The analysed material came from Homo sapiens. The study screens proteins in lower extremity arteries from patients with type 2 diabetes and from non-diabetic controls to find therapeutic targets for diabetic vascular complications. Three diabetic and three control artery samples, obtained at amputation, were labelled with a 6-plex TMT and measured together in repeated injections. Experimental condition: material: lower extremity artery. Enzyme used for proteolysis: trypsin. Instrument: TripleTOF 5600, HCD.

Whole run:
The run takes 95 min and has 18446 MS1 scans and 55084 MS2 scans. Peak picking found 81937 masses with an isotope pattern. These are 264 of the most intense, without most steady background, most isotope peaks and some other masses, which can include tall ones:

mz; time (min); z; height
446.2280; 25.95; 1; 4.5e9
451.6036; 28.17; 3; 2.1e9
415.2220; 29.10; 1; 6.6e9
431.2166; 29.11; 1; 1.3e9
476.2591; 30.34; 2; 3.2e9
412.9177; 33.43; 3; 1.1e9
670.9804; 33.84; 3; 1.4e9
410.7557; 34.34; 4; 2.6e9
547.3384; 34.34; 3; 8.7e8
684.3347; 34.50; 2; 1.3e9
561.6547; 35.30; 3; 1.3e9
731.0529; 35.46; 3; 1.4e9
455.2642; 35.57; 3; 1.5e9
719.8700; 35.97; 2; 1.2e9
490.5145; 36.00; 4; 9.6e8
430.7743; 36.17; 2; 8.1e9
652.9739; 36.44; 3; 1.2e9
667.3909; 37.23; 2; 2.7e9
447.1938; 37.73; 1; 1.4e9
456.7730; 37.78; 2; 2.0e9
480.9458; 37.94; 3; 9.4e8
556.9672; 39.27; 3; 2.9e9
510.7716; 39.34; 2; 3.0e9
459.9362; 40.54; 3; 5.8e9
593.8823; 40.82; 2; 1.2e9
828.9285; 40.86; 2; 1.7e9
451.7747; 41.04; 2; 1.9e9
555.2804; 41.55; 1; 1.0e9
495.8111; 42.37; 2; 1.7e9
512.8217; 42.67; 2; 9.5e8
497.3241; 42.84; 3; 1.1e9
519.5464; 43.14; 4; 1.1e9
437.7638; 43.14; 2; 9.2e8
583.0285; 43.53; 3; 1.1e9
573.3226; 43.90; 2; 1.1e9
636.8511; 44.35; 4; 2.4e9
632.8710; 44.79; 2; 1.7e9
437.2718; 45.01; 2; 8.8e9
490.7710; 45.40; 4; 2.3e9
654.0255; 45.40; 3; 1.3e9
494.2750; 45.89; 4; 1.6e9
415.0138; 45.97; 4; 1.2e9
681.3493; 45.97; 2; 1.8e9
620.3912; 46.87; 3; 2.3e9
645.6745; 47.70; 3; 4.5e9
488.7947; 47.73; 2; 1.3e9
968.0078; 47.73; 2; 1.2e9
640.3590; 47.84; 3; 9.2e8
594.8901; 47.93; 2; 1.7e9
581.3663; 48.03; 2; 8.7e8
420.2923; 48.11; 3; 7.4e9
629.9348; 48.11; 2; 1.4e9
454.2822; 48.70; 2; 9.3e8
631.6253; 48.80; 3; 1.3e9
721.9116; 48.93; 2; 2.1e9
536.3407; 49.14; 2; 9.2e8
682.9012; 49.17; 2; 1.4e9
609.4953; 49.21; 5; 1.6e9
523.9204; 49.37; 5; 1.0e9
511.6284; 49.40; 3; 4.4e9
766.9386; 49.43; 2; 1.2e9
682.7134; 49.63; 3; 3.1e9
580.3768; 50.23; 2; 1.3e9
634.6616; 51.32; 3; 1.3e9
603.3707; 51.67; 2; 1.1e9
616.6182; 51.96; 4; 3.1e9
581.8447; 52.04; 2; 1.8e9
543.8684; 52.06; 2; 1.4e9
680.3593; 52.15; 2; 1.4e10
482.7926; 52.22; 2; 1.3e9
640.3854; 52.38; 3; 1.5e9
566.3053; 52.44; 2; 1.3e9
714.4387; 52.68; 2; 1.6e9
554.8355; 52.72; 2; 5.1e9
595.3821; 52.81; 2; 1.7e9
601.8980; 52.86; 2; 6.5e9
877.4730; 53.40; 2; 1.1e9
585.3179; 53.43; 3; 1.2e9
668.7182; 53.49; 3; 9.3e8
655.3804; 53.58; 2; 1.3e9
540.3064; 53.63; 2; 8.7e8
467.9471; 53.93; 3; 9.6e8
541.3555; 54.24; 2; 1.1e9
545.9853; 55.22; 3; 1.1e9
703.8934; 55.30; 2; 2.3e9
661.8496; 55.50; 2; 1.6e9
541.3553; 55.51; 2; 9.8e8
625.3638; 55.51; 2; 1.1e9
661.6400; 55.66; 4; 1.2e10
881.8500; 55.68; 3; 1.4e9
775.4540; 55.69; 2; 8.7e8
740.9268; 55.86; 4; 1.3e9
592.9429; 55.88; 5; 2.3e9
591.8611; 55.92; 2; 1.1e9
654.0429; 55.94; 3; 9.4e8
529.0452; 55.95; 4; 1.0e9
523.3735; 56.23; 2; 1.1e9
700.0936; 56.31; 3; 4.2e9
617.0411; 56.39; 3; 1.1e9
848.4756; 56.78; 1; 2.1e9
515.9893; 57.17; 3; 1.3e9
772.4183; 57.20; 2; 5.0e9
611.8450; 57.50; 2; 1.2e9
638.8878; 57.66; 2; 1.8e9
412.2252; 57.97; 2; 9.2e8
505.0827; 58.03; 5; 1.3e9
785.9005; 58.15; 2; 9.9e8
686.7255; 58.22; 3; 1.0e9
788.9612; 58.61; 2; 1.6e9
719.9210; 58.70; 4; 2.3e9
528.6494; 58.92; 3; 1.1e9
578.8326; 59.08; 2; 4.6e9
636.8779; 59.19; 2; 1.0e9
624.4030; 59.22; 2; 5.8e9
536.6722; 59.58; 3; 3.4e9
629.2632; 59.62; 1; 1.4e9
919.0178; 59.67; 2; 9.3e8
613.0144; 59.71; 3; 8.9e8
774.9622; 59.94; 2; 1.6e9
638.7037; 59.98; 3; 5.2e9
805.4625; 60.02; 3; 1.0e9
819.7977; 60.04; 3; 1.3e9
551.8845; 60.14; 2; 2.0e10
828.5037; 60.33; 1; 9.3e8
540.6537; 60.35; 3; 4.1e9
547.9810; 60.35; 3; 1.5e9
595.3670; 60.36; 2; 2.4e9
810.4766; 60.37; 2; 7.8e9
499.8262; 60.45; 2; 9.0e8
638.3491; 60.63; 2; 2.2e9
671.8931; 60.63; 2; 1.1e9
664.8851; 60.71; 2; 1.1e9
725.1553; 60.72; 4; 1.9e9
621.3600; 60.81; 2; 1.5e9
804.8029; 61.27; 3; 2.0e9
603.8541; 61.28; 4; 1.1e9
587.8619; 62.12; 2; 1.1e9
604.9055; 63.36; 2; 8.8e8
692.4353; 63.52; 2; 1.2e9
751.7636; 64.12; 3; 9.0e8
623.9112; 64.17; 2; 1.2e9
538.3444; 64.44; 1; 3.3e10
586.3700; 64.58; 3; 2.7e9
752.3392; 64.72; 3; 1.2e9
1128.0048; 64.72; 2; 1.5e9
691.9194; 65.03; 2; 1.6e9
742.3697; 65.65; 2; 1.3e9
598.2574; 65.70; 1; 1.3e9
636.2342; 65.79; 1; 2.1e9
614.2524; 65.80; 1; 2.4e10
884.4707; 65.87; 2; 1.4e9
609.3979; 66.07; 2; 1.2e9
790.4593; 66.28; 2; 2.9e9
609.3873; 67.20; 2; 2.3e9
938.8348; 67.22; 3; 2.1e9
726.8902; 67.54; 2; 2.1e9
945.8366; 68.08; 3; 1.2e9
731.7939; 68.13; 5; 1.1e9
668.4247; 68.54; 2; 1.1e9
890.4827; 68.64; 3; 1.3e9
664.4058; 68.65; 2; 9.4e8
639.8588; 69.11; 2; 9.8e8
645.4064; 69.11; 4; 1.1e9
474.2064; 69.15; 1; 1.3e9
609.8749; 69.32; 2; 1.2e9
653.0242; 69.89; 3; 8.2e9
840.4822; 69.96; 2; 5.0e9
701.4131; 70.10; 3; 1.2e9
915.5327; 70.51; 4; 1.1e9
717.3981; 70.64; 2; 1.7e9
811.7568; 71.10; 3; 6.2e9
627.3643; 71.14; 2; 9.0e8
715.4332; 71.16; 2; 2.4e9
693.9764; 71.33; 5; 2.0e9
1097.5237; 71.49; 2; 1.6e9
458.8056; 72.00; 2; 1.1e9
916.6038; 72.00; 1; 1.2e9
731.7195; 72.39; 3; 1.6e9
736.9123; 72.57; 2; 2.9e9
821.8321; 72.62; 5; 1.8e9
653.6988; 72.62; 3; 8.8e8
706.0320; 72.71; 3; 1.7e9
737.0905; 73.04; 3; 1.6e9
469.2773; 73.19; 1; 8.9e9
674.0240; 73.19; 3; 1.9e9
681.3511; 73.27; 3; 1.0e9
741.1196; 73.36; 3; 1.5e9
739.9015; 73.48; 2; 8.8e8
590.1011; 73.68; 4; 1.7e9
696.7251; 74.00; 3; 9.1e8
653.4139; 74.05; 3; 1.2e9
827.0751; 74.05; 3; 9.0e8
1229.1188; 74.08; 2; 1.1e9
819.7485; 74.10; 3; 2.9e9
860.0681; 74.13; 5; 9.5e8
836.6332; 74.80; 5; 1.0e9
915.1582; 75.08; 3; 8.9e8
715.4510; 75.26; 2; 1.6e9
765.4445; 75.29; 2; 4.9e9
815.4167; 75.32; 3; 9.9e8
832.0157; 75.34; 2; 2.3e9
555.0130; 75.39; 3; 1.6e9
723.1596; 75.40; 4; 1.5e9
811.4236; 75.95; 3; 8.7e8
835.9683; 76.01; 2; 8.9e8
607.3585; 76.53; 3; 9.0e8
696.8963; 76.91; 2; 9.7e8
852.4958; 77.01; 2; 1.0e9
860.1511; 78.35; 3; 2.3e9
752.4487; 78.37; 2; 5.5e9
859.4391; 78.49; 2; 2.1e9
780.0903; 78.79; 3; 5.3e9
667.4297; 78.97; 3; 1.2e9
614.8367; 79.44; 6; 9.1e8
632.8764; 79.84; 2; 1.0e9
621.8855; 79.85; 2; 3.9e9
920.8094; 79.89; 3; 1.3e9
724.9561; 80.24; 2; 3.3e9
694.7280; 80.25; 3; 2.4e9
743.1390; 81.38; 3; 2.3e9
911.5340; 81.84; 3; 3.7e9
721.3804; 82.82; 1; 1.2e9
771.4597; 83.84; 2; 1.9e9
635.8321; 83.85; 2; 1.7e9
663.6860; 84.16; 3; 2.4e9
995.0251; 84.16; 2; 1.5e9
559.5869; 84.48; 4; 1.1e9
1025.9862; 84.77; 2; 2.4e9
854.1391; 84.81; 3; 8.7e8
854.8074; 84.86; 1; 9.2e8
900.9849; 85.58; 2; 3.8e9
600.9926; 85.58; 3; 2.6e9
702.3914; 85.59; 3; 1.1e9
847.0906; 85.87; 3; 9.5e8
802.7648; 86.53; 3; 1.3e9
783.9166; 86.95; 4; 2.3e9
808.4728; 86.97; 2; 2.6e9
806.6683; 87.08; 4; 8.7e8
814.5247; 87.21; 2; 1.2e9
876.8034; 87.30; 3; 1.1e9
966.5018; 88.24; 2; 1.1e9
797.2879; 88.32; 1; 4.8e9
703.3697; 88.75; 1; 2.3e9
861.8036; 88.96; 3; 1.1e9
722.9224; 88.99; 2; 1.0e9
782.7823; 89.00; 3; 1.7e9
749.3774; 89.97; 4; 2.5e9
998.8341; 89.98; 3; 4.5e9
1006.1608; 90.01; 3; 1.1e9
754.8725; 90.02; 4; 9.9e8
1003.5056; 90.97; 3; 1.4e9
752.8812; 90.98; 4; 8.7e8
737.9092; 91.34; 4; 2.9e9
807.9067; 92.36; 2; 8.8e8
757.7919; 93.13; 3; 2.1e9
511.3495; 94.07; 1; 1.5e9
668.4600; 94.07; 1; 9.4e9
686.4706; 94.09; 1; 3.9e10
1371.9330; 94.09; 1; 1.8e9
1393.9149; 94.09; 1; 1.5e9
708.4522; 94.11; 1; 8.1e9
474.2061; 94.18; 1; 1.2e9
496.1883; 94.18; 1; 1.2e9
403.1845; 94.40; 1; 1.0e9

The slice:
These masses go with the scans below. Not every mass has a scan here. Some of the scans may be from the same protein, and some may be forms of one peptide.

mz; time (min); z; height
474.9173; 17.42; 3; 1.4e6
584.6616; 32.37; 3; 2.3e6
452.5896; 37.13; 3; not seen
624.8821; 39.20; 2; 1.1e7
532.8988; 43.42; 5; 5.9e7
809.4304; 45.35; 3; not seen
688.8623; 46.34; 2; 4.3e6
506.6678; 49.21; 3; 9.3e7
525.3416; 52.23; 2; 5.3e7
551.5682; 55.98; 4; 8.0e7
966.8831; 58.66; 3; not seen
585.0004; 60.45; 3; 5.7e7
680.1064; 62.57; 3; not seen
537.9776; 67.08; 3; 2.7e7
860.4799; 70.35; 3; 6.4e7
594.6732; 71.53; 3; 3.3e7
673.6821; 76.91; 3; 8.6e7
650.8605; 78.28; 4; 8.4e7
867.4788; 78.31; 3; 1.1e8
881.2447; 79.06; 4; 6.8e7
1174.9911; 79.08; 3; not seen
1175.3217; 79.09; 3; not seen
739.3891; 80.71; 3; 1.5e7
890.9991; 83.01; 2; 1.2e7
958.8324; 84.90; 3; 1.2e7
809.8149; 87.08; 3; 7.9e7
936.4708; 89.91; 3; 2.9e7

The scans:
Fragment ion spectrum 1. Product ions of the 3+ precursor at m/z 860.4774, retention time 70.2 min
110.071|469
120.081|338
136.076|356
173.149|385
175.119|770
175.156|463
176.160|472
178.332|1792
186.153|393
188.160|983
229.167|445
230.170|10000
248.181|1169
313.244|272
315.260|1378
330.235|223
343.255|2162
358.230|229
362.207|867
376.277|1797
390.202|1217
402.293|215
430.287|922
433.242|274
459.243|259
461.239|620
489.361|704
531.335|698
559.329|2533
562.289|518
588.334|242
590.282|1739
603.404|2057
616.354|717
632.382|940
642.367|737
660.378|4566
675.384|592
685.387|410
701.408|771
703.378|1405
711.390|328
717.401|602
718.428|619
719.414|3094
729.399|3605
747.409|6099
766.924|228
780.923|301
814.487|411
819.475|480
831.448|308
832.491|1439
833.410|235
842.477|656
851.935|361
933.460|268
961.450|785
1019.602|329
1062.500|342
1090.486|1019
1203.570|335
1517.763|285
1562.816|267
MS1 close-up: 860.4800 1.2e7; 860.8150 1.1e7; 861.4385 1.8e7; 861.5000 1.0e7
Matches:
  [TMT6plex]-C[Carbamidomethyl]AELEEELK[TMT6plex]TVTN[Deamidated]NLK[TMT6plex] 98%
Annotated peaks: cleaved tag (230.170) | a1 (362.207) | y1 (376.277) | b1 (390.202) | a2 (433.242) | b2 (461.239) | y2 (489.361) | a3 (562.289) | b3 (590.282) | y3 (603.404) | y4-NH3 (701.408) | y4 (718.428) | b9 2+ (780.923) | y5 (819.475) | b10 2+ (831.448) | a6 (933.460) | b6 (961.450) | y7 (1019.602) | a7 (1062.500) | b7 (1090.486) | b8 (1203.570)

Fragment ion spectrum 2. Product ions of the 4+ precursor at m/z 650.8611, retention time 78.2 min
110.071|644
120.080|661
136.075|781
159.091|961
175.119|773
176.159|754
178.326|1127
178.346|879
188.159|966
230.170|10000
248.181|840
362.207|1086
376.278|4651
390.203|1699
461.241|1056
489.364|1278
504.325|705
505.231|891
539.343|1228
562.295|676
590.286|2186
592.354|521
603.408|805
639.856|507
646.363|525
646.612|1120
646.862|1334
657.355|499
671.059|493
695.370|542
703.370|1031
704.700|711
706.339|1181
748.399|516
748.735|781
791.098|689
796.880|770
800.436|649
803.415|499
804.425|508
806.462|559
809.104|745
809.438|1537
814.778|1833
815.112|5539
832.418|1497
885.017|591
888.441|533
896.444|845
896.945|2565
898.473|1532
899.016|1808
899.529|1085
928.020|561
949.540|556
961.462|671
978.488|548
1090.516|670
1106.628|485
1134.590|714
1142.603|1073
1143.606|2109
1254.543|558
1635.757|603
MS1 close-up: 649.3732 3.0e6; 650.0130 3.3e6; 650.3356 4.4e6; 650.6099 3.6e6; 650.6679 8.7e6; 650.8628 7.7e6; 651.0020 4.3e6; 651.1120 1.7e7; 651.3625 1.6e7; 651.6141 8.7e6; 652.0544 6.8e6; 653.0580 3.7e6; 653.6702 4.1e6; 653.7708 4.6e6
Compared with scan 1, the neutral mass is about 21.00 Da heavier. The peaks in common include scan 1's b1, b2, b3, b6, y1, y2 and y3.
Matches:
  [TMT6plex]-C[Carbamidomethyl]AELEEELK[TMT6plex]TVTNNLK[TMT6plex], carrying a sodium ion in place of a proton (+21.982 Da) at an undetermined site 90%
Annotated peaks: cleaved tag (230.170) | a1 (362.207) | y1 (376.278) | b1 (390.203) | b2 (461.241) | y2 (489.364) | a3 (562.295) | b3 (590.286) | y3 (603.408) | p-H2O 4+ (646.363) | p-NH3 4+ (646.612) | p-NH3 4+ isotope (646.862) | y13 3+ (671.059) | b4 (703.370) | b5 (832.418) | y11 2+ (885.017) | y12 2+ (949.540) | b6 (961.462)

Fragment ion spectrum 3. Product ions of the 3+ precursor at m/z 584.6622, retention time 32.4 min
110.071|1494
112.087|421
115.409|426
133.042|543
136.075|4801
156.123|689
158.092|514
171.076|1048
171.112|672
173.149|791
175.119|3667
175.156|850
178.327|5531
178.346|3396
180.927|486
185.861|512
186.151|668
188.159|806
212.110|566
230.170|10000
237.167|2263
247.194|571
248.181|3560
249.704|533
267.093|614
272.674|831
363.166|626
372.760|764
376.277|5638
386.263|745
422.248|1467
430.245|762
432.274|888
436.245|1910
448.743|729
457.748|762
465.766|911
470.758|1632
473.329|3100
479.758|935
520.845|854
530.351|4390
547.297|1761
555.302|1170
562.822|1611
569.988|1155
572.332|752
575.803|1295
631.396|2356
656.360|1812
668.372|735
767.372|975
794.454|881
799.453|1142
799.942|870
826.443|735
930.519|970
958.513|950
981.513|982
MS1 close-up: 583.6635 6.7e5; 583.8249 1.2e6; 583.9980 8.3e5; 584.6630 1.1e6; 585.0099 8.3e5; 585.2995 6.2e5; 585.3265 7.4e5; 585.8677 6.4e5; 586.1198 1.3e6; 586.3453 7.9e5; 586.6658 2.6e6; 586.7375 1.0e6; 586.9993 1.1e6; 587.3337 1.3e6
Matches:
  [TMT6plex]-RGETPTSYTGPK[TMT6plex] 99%
Annotated peaks: imm. R-NH3 (112.087) | imm. Y (136.075) | cleaved tag (230.170) | y2 2+ (237.167) | y1 (376.277) | b6 2+ (436.245) | b7-H2O 2+ (470.758) | y2 (473.329) | b7 2+ (479.758) | y3 (530.351) | b3-NH3 (555.302) | b3 (572.332) | y4 (631.396) | b4-NH3 (656.360) | y5 (794.454) | a7 (930.519) | b7 (958.513)

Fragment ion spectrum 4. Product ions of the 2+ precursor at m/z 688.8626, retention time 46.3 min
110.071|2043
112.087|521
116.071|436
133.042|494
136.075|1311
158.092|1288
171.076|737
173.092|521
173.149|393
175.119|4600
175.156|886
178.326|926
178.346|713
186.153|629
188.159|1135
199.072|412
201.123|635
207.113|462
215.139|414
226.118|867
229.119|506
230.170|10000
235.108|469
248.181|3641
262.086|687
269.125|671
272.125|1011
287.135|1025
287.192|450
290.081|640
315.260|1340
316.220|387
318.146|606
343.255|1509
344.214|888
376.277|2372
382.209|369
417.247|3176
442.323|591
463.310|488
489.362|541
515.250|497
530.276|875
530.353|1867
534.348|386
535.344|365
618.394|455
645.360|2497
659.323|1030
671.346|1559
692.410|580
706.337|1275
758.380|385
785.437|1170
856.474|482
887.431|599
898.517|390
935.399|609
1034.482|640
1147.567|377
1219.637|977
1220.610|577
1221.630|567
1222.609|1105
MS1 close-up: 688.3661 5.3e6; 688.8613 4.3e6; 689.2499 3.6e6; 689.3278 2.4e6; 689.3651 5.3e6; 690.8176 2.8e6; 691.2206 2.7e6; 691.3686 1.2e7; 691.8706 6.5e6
Matches:
  [TMT6plex]-LVGGDNLC[Carbamidomethyl]SGR 99%
Annotated peaks: imm. R-NH3 (112.087) | imm. C(cam) (133.042) | y1-NH3 (158.092) | y1 (175.119) | cleaved tag (230.170) | a1 (315.260) | b1 (343.255) | b2 (442.323) | y6 (706.337) | b6 (785.437) | b7 (898.517) | y9 (935.399) | y10 (1034.482)

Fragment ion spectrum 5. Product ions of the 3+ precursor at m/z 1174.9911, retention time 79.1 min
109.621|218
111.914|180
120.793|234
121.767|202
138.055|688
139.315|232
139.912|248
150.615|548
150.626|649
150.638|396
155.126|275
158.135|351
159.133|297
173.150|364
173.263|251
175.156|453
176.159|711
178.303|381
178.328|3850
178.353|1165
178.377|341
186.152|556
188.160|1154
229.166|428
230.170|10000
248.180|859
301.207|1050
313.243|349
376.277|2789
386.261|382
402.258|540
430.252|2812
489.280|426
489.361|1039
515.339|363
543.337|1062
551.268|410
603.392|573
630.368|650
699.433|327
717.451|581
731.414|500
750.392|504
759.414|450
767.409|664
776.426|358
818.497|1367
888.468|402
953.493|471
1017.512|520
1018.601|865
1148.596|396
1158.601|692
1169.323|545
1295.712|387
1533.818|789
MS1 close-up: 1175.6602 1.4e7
Matches:
  [TMT6plex]-AELSEGK[TMT6plex]C[Carbamidomethyl]AELEEELK[TMT6plex]TVTNNLK[TMT6plex] at M+1 99%
Annotated peaks: cleaved tag (230.170) | b1 (301.207) | y1 (376.277) | a2 (402.258) | b2 (430.252) | y2 (489.361) | a3 (515.339) | b3 (543.337) | b4 (630.368) | y4-H2O (699.433) | y4 (717.451) | a5 (731.414) | b5 (759.414) | b10 2+ (767.409) | y5 (818.497) | b12 2+ (888.468) | b14 2+ (1017.512) | y7 (1018.601) | b10 (1533.818)

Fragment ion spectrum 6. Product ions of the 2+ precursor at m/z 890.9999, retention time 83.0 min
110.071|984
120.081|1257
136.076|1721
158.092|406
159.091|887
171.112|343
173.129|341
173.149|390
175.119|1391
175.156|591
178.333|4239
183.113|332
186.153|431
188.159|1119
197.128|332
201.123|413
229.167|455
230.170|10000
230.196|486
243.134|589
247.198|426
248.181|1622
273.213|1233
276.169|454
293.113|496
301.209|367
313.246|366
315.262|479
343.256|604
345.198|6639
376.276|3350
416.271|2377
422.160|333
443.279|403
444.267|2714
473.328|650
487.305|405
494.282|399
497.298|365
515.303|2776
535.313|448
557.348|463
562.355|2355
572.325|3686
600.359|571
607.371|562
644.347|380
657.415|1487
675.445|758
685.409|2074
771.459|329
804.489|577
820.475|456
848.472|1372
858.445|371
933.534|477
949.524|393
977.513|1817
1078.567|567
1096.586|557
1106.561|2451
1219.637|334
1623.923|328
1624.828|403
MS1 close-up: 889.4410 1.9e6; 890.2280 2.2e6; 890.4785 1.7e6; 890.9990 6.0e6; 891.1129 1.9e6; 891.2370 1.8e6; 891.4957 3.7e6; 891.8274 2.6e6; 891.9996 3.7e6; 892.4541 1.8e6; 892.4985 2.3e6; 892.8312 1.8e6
Matches:
  [TMT6plex]-DVAGLYEEIWK[TMT6plex] 99%
Annotated peaks: imm. Y (136.076) | imm. W (159.091) | internal VA (171.112) | cleaved tag (230.170) | internal EI (243.134) | internal YE (293.113) | b1 (345.198) | y1 (376.276) | a2 (416.271) | internal YEE (422.160) | b2 (444.267) | a3 (487.305) | b3-H2O (497.298) | b3 (515.303) | y2 (562.355) | b4 (572.325) | a5 (657.415) | y3 (675.445) | b5 (685.409) | y4 (804.489) | a6 (820.475) | b6 (848.472) | y5 (933.534) | a7 (949.524) | b7 (977.513) | a8 (1078.567) | y6 (1096.586) | b8 (1106.561) | b9 (1219.637)

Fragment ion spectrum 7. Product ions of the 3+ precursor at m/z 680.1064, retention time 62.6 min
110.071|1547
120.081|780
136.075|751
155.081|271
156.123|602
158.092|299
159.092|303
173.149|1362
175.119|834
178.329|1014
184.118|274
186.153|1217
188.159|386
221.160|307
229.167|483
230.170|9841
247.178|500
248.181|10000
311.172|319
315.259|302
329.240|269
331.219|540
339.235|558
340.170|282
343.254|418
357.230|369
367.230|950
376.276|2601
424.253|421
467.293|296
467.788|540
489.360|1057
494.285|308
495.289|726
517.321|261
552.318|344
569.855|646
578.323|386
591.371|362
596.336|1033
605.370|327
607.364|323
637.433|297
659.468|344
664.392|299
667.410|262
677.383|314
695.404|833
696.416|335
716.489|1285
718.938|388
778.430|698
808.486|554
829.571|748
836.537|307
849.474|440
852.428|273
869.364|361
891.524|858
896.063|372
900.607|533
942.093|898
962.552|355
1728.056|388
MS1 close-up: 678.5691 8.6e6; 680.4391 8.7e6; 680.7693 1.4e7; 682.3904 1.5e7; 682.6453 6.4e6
Matches:
  [TMT6plex]-HGK[TMT6plex]LQDAINILK[TMT6plex] at M+1 90%
Annotated peaks: imm. H (110.071) | b1 2+ (184.118) | cleaved tag (230.170) | a1 (339.235) | b1 (367.230) | y1 (376.276) | b2 (424.253) | y2 (489.360) | y4 (716.489) | y5 (829.571) | y6 (900.607)

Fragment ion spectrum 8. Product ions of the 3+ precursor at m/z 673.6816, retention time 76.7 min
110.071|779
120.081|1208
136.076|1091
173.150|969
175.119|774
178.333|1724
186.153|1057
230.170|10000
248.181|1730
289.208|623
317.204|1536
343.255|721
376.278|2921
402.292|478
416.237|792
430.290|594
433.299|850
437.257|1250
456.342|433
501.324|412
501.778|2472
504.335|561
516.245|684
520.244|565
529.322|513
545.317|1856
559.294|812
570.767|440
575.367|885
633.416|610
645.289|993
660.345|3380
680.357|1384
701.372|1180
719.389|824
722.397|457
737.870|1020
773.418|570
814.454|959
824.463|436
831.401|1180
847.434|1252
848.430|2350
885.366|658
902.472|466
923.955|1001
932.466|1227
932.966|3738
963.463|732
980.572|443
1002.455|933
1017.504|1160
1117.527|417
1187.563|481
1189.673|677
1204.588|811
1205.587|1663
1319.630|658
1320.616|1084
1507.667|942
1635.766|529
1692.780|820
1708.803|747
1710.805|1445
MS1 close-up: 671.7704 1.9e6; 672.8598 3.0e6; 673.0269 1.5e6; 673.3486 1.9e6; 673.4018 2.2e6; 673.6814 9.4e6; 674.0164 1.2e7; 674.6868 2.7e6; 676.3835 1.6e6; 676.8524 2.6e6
Matches: no peptide assigned

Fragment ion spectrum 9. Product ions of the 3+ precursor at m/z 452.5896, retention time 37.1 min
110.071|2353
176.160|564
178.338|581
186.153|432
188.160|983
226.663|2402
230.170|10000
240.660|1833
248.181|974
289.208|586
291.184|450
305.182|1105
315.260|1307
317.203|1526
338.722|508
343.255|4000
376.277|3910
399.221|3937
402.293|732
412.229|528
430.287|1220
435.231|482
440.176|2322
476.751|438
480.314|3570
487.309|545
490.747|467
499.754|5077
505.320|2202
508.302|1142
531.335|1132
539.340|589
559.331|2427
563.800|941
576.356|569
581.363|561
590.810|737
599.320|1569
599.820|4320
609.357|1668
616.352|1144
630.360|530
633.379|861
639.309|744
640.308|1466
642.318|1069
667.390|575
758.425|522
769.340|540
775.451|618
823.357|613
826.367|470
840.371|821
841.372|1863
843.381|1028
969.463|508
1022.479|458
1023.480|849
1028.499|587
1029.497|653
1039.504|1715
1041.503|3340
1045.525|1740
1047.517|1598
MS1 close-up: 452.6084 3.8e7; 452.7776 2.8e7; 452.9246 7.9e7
Matches: no peptide assigned

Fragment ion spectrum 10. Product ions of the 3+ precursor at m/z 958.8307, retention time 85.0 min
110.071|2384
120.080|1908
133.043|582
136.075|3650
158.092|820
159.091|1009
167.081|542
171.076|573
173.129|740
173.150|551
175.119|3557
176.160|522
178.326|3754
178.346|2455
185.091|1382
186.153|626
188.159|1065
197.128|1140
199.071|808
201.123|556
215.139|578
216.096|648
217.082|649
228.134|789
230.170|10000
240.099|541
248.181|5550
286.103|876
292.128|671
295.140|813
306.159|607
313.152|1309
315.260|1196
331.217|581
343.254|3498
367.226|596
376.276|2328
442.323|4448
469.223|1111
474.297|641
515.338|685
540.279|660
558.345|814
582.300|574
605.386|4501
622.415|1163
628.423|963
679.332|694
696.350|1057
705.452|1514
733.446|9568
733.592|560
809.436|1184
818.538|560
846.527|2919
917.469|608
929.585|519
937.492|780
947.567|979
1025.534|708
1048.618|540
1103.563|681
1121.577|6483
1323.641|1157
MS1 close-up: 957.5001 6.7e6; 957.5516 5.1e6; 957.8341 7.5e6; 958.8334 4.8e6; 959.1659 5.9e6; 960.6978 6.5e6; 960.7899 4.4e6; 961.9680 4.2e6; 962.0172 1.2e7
Matches:
  [TMT6plex]-LVYQITTSSESLSDPSQLNLYMR 99%
Annotated peaks: imm. Y (136.075) | y1-NH3 (158.092) | internal PS-H2O (167.081) | internal SL-CO (173.129) | y1 (175.119) | internal PS (185.091) | internal IT-H2O (197.128) | internal SE-H2O (199.071) | internal SL (201.123) | internal IT (215.139) | internal SQ (216.096) | internal SE (217.082) | internal LN (228.134) | cleaved tag (230.170) | internal YQ (292.128) | internal PSQ-H2O (295.140) | y2 (306.159) | internal PSQ (313.152) | a1 (315.260) | b1 (343.254) | b2 (442.323) | y3 (469.223) | internal PSQLN (540.279) | y4 (582.300) | b3 (605.386) | y5 (696.350) | a4 (705.452) | b4 (733.446) | y6 (809.436) | a5 (818.538) | b5 (846.527) | y7 (937.492) | b6 (947.567) | b7 (1048.618) | y9-H2O (1103.563) | y9 (1121.577) | y11 (1323.641)

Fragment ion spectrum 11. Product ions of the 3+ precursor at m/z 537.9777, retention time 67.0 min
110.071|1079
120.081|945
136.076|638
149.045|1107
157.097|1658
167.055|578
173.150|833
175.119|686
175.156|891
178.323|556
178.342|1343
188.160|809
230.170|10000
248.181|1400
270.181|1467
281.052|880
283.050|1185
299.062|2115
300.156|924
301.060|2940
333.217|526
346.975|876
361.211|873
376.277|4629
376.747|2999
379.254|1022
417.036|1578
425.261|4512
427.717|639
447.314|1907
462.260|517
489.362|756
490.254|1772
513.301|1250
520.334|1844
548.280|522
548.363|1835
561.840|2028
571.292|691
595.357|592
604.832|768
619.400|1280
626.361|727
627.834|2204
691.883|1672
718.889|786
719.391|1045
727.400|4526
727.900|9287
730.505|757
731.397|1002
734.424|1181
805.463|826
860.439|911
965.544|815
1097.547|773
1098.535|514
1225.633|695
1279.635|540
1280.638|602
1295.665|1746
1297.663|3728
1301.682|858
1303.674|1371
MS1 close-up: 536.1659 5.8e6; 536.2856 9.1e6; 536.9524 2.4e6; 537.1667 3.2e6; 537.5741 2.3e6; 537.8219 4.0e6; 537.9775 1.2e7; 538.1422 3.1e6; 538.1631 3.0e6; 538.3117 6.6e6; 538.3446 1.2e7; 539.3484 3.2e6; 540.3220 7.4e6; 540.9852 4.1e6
Matches:
  [TMT6plex]-MELQEIQLK[TMT6plex] with a sodium ion in place of a proton (+21.982 Da) (unlocalised) 20%
  [TMT6plex]-MEIQEIQLK[TMT6plex], carrying a sodium ion in place of a proton (+21.982 Da) at an undetermined site 20%
  something unlisted 60%
Annotated peaks under the best match: cleaved tag (230.170) | a1 (333.217) | b1 (361.211) | y1 (376.277) | a2 (462.260) | y2 (489.362) | b2 (490.254) | y7 2+ (561.840) | y8 2+ (626.361) | y4 (730.505) | b4 (731.397)

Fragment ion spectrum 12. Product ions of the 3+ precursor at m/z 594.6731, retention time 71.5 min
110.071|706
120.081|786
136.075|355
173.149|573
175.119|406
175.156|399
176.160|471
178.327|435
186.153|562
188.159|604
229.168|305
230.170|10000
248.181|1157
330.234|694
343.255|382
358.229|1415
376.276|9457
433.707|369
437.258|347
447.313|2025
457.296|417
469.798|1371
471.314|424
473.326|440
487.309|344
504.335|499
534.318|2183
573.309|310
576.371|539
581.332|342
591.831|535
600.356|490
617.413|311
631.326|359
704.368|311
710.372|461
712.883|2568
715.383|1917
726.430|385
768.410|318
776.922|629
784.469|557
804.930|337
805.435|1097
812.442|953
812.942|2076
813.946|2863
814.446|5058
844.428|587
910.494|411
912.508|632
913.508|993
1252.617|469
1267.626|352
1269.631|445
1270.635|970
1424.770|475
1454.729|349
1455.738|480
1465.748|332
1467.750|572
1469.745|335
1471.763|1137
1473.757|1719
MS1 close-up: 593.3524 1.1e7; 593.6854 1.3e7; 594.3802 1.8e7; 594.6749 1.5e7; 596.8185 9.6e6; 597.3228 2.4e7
Matches: unknown

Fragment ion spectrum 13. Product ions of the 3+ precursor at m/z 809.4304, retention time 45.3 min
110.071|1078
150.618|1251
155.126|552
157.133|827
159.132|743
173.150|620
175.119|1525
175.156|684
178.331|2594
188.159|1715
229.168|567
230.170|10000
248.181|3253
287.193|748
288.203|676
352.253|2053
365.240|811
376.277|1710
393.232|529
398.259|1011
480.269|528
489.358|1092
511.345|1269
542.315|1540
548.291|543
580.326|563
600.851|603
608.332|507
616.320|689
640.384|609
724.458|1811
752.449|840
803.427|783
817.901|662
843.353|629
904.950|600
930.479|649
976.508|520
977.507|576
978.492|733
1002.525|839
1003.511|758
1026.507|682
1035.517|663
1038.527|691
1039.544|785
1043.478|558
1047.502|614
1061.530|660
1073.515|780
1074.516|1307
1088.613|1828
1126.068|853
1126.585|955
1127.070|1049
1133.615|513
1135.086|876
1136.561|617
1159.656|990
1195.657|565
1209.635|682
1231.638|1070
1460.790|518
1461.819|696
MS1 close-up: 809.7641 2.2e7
Matches:
  [TMT6plex]-YSQK[TMT6plex]EDRYEEEIK[TMT6plex] with a sodium ion in place of a proton (+21.982 Da) (unlocalised) 40%
  something unlisted 60%
Annotated peaks: cleaved tag (230.170) | a1 (365.240) | y1 (376.277) | b1 (393.232) | b2 (480.269) | y2 (489.358) | a3 (580.326) | b3 (608.332) | b6 2+ (616.320) | p-H2O 3+ (803.427) | b10 2+ (904.950) | y6 (1039.544) | y7 (1195.657) | b6 (1231.638)

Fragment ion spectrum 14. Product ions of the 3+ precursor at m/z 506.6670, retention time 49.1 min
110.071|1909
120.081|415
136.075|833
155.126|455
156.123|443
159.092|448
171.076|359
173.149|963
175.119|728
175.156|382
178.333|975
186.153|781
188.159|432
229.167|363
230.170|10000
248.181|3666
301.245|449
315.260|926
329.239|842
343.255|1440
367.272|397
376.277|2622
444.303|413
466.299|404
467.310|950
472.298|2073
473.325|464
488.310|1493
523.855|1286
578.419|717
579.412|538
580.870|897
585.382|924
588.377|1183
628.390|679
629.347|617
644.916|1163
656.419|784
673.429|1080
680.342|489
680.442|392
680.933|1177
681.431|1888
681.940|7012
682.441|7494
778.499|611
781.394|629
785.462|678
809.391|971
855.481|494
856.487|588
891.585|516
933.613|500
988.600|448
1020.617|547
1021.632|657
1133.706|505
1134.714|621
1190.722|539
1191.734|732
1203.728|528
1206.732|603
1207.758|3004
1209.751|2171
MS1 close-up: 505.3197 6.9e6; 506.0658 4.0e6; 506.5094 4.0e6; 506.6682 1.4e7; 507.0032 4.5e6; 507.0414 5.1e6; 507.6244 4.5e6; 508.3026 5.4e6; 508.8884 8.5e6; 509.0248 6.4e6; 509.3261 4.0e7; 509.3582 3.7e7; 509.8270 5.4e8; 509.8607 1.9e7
Matches:
  [TMT6plex]-LELAEK[TMT6plex]K[TMT6plex] 65%
  [TMT6plex]-LEIAEK[TMT6plex]K[TMT6plex] 35%
Annotated peaks under the best match: cleaved tag (230.170) | a1 (315.260) | b1 (343.255) | y2 2+ (367.272) | y1 (376.277) | a2 (444.303) | y4 2+ (467.310) | b2 (472.298) | y5 2+ (523.855) | b3 (585.382) | y6 2+ (588.377) | b4 (656.419) | b5 (785.462) | y4 (933.613)

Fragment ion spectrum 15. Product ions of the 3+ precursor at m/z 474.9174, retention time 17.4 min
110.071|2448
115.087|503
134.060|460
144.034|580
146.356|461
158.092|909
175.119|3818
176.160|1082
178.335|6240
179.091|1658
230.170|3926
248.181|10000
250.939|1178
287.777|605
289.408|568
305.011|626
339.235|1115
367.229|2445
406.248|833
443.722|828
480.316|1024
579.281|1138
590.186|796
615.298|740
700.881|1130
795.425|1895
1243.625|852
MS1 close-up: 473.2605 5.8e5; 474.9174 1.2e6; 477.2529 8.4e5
Matches: unassigned

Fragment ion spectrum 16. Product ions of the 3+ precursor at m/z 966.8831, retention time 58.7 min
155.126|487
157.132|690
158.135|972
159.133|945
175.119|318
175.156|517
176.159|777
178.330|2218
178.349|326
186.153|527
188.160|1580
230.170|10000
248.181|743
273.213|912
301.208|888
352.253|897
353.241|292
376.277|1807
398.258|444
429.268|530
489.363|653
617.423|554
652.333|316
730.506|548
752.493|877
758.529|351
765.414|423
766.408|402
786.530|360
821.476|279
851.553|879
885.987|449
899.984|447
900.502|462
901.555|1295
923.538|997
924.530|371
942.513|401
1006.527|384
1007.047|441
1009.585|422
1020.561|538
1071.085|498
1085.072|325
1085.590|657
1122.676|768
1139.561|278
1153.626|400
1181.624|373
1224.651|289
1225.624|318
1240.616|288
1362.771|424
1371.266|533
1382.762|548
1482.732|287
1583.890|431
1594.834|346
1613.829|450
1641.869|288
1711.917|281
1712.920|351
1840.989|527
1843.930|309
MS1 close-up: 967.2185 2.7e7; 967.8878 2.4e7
Matches:
  [TMT6plex]-AQK[TMT6plex]DEEK[TMT6plex]MEIQEIQLK[TMT6plex] with a sodium ion in place of a proton (+21.982 Da); the site is not settled 90%
Annotated peaks: cleaved tag (230.170) | a1 (273.213) | b1 (301.208) | y1 (376.277) | b2 (429.268) | y2 (489.363) | y3 (617.423) | y4 (730.506) | a3 (758.529) | b3 (786.530) | b9 2+ (899.984) | b4 (901.555) | b11 2+ (1020.561) | b12 2+ (1085.072) | a6 (1153.626) | b6 (1181.624)

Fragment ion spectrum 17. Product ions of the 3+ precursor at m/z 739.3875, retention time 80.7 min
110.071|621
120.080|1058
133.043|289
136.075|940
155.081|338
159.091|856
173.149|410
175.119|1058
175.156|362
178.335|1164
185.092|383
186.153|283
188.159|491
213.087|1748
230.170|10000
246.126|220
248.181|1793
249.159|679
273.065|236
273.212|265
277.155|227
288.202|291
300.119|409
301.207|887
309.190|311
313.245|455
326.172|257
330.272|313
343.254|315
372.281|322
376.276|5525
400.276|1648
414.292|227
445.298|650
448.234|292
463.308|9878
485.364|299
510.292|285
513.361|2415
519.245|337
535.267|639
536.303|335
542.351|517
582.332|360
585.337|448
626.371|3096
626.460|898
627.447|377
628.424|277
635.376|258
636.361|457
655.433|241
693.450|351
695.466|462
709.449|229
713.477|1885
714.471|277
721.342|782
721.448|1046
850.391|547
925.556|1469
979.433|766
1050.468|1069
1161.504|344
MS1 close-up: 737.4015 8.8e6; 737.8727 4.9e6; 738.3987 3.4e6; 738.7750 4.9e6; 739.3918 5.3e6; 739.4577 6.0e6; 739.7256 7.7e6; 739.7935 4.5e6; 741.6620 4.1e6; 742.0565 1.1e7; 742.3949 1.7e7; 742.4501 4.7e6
Matches:
  [TMT6plex]-AVLLSPDLQAEEWSC[Carbamidomethyl]LR 90%
Annotated peaks: imm. C(cam) (133.043) | imm. W (159.091) | y1 (175.119) | cleaved tag (230.170) | a1 (273.212) | y2 (288.202) | internal SPD (300.119) | b1 (301.207) | internal PDL (326.172) | a2 (372.281) | b2 (400.276) | y3 (448.234) | a3 (485.364) | b3 (513.361) | y4 (535.267) | b5-H2O (695.466) | b5 (713.477) | y5 (721.342) | y6 (850.391) | b7 (925.556) | y7 (979.433) | y8 (1050.468) | y9-NH3 (1161.504)

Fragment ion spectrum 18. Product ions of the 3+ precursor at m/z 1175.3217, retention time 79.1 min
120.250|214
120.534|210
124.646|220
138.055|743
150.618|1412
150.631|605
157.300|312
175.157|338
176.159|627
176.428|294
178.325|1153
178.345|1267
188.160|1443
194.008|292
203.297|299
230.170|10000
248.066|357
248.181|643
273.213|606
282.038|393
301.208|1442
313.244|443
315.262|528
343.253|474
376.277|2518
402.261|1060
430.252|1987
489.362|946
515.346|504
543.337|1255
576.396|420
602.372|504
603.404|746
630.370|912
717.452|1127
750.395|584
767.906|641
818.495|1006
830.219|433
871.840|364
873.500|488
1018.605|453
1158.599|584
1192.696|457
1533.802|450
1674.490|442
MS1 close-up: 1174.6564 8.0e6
Matches:
  [TMT6plex]-AELSEGK[TMT6plex]C[Carbamidomethyl]AELEEELK[TMT6plex]TVTNNLK[TMT6plex] at M+2 99%
Annotated peaks: cleaved tag (230.170) | a1 (273.213) | b1 (301.208) | y1 (376.277) | a2 (402.261) | b2 (430.252) | y2 (489.362) | a3 (515.346) | b3 (543.337) | a4 (602.372) | y3 (603.404) | b4 (630.370) | y4 (717.452) | y5 (818.495) | y7 (1018.605) | b10 (1533.802)

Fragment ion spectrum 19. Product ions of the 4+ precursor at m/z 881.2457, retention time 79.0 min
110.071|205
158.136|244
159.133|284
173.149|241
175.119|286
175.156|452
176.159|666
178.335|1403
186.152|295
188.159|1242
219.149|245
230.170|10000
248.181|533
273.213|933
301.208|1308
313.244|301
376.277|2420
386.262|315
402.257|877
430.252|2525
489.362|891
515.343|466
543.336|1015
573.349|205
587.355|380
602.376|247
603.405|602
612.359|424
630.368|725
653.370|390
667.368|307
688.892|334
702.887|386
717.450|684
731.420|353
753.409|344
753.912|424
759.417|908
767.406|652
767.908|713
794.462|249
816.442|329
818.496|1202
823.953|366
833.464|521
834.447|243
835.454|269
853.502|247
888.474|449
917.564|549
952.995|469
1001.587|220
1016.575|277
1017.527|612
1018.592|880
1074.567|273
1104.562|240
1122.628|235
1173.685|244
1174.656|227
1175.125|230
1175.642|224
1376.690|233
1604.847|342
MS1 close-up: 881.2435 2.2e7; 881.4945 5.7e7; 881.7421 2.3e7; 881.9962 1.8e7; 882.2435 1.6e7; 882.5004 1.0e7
Relative to scan 2, the neutral mass is about 921.54 Da heavier. Shared peaks include that scan's y1, y2 and y3.
Matches:
  [TMT6plex]-AELSEGK[TMT6plex]C[Carbamidomethyl]AELEEELK[TMT6plex]TVTNNLK[TMT6plex] 99%
Annotated peaks: cleaved tag (230.170) | a1 (273.213) | b1 (301.208) | y1 (376.277) | a2 (402.257) | b2 (430.252) | y2 (489.362) | a3 (515.343) | b3 (543.336) | b7 2+ (587.355) | a4 (602.376) | y3 (603.405) | b4-H2O (612.359) | b4 (630.368) | b8 2+ (667.368) | b9 2+ (702.887) | y4 (717.450) | a5 (731.420) | b5 (759.417) | b10 2+ (767.406) | b10 2+ isotope (767.908) | b6 (816.442) | y5 (818.496) | b11 2+ (823.953) | b16 3+ (835.454) | b12 2+ (888.474) | y6 (917.564) | b13 2+ (952.995) | y7-NH3 (1001.587) | b14 2+ (1017.527) | b7 (1173.685) | p 3+ (1174.656) | y16 2+ (1175.125)

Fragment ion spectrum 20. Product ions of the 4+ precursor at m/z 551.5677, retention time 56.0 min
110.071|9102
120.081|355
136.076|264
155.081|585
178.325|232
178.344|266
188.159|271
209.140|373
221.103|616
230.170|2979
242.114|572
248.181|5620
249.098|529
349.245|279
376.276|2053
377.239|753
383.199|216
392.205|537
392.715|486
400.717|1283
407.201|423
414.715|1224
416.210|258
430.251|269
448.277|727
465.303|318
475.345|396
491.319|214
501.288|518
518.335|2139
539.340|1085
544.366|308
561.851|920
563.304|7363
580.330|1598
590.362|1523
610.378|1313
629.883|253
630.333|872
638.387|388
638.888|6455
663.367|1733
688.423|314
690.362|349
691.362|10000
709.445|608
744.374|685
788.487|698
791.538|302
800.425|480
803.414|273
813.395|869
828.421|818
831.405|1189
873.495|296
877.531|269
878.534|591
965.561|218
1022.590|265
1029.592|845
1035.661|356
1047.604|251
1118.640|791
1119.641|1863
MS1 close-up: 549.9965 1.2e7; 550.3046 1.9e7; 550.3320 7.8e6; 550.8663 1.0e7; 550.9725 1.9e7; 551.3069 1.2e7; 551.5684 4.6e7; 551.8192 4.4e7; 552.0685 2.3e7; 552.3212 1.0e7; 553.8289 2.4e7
Matches: no reliable match

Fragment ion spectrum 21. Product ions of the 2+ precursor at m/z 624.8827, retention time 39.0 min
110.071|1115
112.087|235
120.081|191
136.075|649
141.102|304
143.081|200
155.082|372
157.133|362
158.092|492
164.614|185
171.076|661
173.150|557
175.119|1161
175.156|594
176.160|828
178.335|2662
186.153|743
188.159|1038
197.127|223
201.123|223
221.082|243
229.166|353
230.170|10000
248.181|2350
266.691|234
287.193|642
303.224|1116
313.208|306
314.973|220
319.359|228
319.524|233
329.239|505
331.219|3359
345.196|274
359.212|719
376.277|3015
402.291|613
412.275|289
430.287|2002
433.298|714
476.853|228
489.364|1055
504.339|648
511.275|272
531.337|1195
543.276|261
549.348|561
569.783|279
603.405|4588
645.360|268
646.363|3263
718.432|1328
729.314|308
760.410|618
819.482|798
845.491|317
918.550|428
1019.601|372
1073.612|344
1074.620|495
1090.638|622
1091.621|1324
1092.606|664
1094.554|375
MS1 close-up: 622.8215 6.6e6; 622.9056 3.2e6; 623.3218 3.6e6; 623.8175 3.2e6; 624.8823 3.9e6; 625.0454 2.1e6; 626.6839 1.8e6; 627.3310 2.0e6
Relative to scan 1, the neutral mass is about 1330.66 Da lighter. The peaks in common include scan 1's y1, y2, y3, y4 and y5.
Matches:
  [TMT6plex]-TVTN[Deamidated]NLK[TMT6plex] 99%
Annotated peaks: cleaved tag (230.170) | a1 (303.224) | b1 (331.219) | y1 (376.277) | a2 (402.291) | b2-H2O (412.275) | b2 (430.287) | y2 (489.364) | b3 (531.337) | y3 (603.405) | b4 (646.363) | y4 (718.432) | b5 (760.410) | y5 (819.482) | y6 (918.550)

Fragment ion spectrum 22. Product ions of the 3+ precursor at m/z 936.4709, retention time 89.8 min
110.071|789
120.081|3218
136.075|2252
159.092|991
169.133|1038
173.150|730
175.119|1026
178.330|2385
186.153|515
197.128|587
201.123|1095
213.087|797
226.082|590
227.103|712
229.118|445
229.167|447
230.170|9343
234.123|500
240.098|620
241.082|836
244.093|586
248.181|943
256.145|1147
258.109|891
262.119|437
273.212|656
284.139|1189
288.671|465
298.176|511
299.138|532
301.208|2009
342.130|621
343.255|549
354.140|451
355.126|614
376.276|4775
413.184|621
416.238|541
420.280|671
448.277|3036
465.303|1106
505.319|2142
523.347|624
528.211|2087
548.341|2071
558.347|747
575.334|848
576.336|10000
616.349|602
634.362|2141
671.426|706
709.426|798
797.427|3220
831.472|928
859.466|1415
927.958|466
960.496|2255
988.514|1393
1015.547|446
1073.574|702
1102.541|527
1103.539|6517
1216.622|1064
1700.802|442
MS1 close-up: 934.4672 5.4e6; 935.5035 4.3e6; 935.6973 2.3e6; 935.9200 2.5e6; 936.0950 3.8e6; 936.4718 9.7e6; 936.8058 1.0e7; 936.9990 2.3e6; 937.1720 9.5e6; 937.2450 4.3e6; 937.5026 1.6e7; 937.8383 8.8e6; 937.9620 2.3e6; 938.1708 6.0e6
Matches:
  [TMT6plex]-AFQPWEDIQENFLYYEEK[TMT6plex] 99%
Annotated peaks: imm. F (120.081) | imm. Y (136.075) | imm. W (159.092) | internal DI-CO (201.123) | internal EN-H2O (226.082) | internal DI (229.118) | cleaved tag (230.170) | internal NF-CO (234.123) | internal QE-H2O (240.098) | internal EN (244.093) | internal PW-CO (256.145) | internal QE (258.109) | internal NF (262.119) | a1 (273.212) | internal PW (284.139) | b1 (301.208) | y1 (376.276) | internal PWE (413.184) | a2 (420.280) | b2 (448.277) | y2 (505.319) | internal PWED (528.211) | a3 (548.341) | b3 (576.336) | y3-H2O (616.349) | y3 (634.362) | y4 (797.427) | a5 (831.472) | b5 (859.466) | y5 (960.496) | b6 (988.514) | y6 (1073.574) | b7 (1103.539) | b8 (1216.622)

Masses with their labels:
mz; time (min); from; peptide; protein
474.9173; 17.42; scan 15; no label; -
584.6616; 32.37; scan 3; [TMT6plex]-RGETPTSYTGPK[TMT6plex]; MAMDC2
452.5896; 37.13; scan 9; no label; -
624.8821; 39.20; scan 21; [TMT6plex]-TVTN[Deamidated]NLK[TMT6plex]; TPM1
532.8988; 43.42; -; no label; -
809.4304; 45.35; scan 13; [TMT6plex]-YSQK[TMT6plex]EDRYEEEIK[TMT6plex], carrying a sodium ion in place of a proton (+21.982 Da) at an undetermined site (only a guess); TPM1, if the peptide is right
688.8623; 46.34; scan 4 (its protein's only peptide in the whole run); [TMT6plex]-LVGGDNLC[Carbamidomethyl]SGR; CD5L (rests on one peptide)
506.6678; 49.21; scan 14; [TMT6plex]-LELAEK[TMT6plex]K[TMT6plex] (I or L uncertain); TPM1 (or a close relative)
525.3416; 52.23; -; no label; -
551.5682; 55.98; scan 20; no label; -
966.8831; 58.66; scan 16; [TMT6plex]-AQK[TMT6plex]DEEK[TMT6plex]MEIQEIQLK[TMT6plex] with a sodium ion in place of a proton (+21.982 Da) (unlocalised); TPM1
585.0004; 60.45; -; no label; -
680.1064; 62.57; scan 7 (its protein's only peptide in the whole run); [TMT6plex]-HGK[TMT6plex]LQDAINILK[TMT6plex] at M+1; LRPPRC (rests on one peptide)
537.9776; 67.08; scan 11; [TMT6plex]-MELQEIQLK[TMT6plex] plus a sodium ion in place of a proton (+21.982 Da), site not determined (only a guess); TPM1 (or a close relative), if the peptide is right
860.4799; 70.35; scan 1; [TMT6plex]-C[Carbamidomethyl]AELEEELK[TMT6plex]TVTN[Deamidated]NLK[TMT6plex]; TPM1
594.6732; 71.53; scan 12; no label; -
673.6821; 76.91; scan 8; no label; -
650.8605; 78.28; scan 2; [TMT6plex]-C[Carbamidomethyl]AELEEELK[TMT6plex]TVTNNLK[TMT6plex] plus a sodium ion in place of a proton (+21.982 Da), site not determined; TPM1
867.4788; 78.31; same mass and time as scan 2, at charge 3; [TMT6plex]-C[Carbamidomethyl]AELEEELK[TMT6plex]TVTNNLK[TMT6plex] and a sodium ion in place of a proton (+21.982 Da), position not fixed by the fragments; TPM1
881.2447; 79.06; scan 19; [TMT6plex]-AELSEGK[TMT6plex]C[Carbamidomethyl]AELEEELK[TMT6plex]TVTNNLK[TMT6plex]; TPM1
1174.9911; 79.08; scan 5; [TMT6plex]-AELSEGK[TMT6plex]C[Carbamidomethyl]AELEEELK[TMT6plex]TVTNNLK[TMT6plex] at M+1; TPM1
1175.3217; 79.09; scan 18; [TMT6plex]-AELSEGK[TMT6plex]C[Carbamidomethyl]AELEEELK[TMT6plex]TVTNNLK[TMT6plex] at M+2; TPM1
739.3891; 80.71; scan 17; [TMT6plex]-AVLLSPDLQAEEWSC[Carbamidomethyl]LR; MAMDC2
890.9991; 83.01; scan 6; [TMT6plex]-DVAGLYEEIWK[TMT6plex]; MAMDC2
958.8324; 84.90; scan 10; [TMT6plex]-LVYQITTSSESLSDPSQLNLYMR; MAMDC2
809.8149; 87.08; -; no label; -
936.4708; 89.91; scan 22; [TMT6plex]-AFQPWEDIQENFLYYEEK[TMT6plex]; APOBEC2

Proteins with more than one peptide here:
- Scans 1, 2, 5, 14, 16, 18, 19 and 21: 5 peptides of Tropomyosin alpha-1 chain (TPM1, P09493). These scans cover residues 71-77, 134-149 and 183-205 of its 284 residues. 1 of the peptides could also come from a close relative. Scans 11 and 13 may belong here too.
- Scans 3, 6, 10 and 17: 4 peptides of MAM domain-containing protein 2 (MAMDC2, Q7Z304). These scans cover residues 66-105, 267-277 and 532-543 of its 686 residues.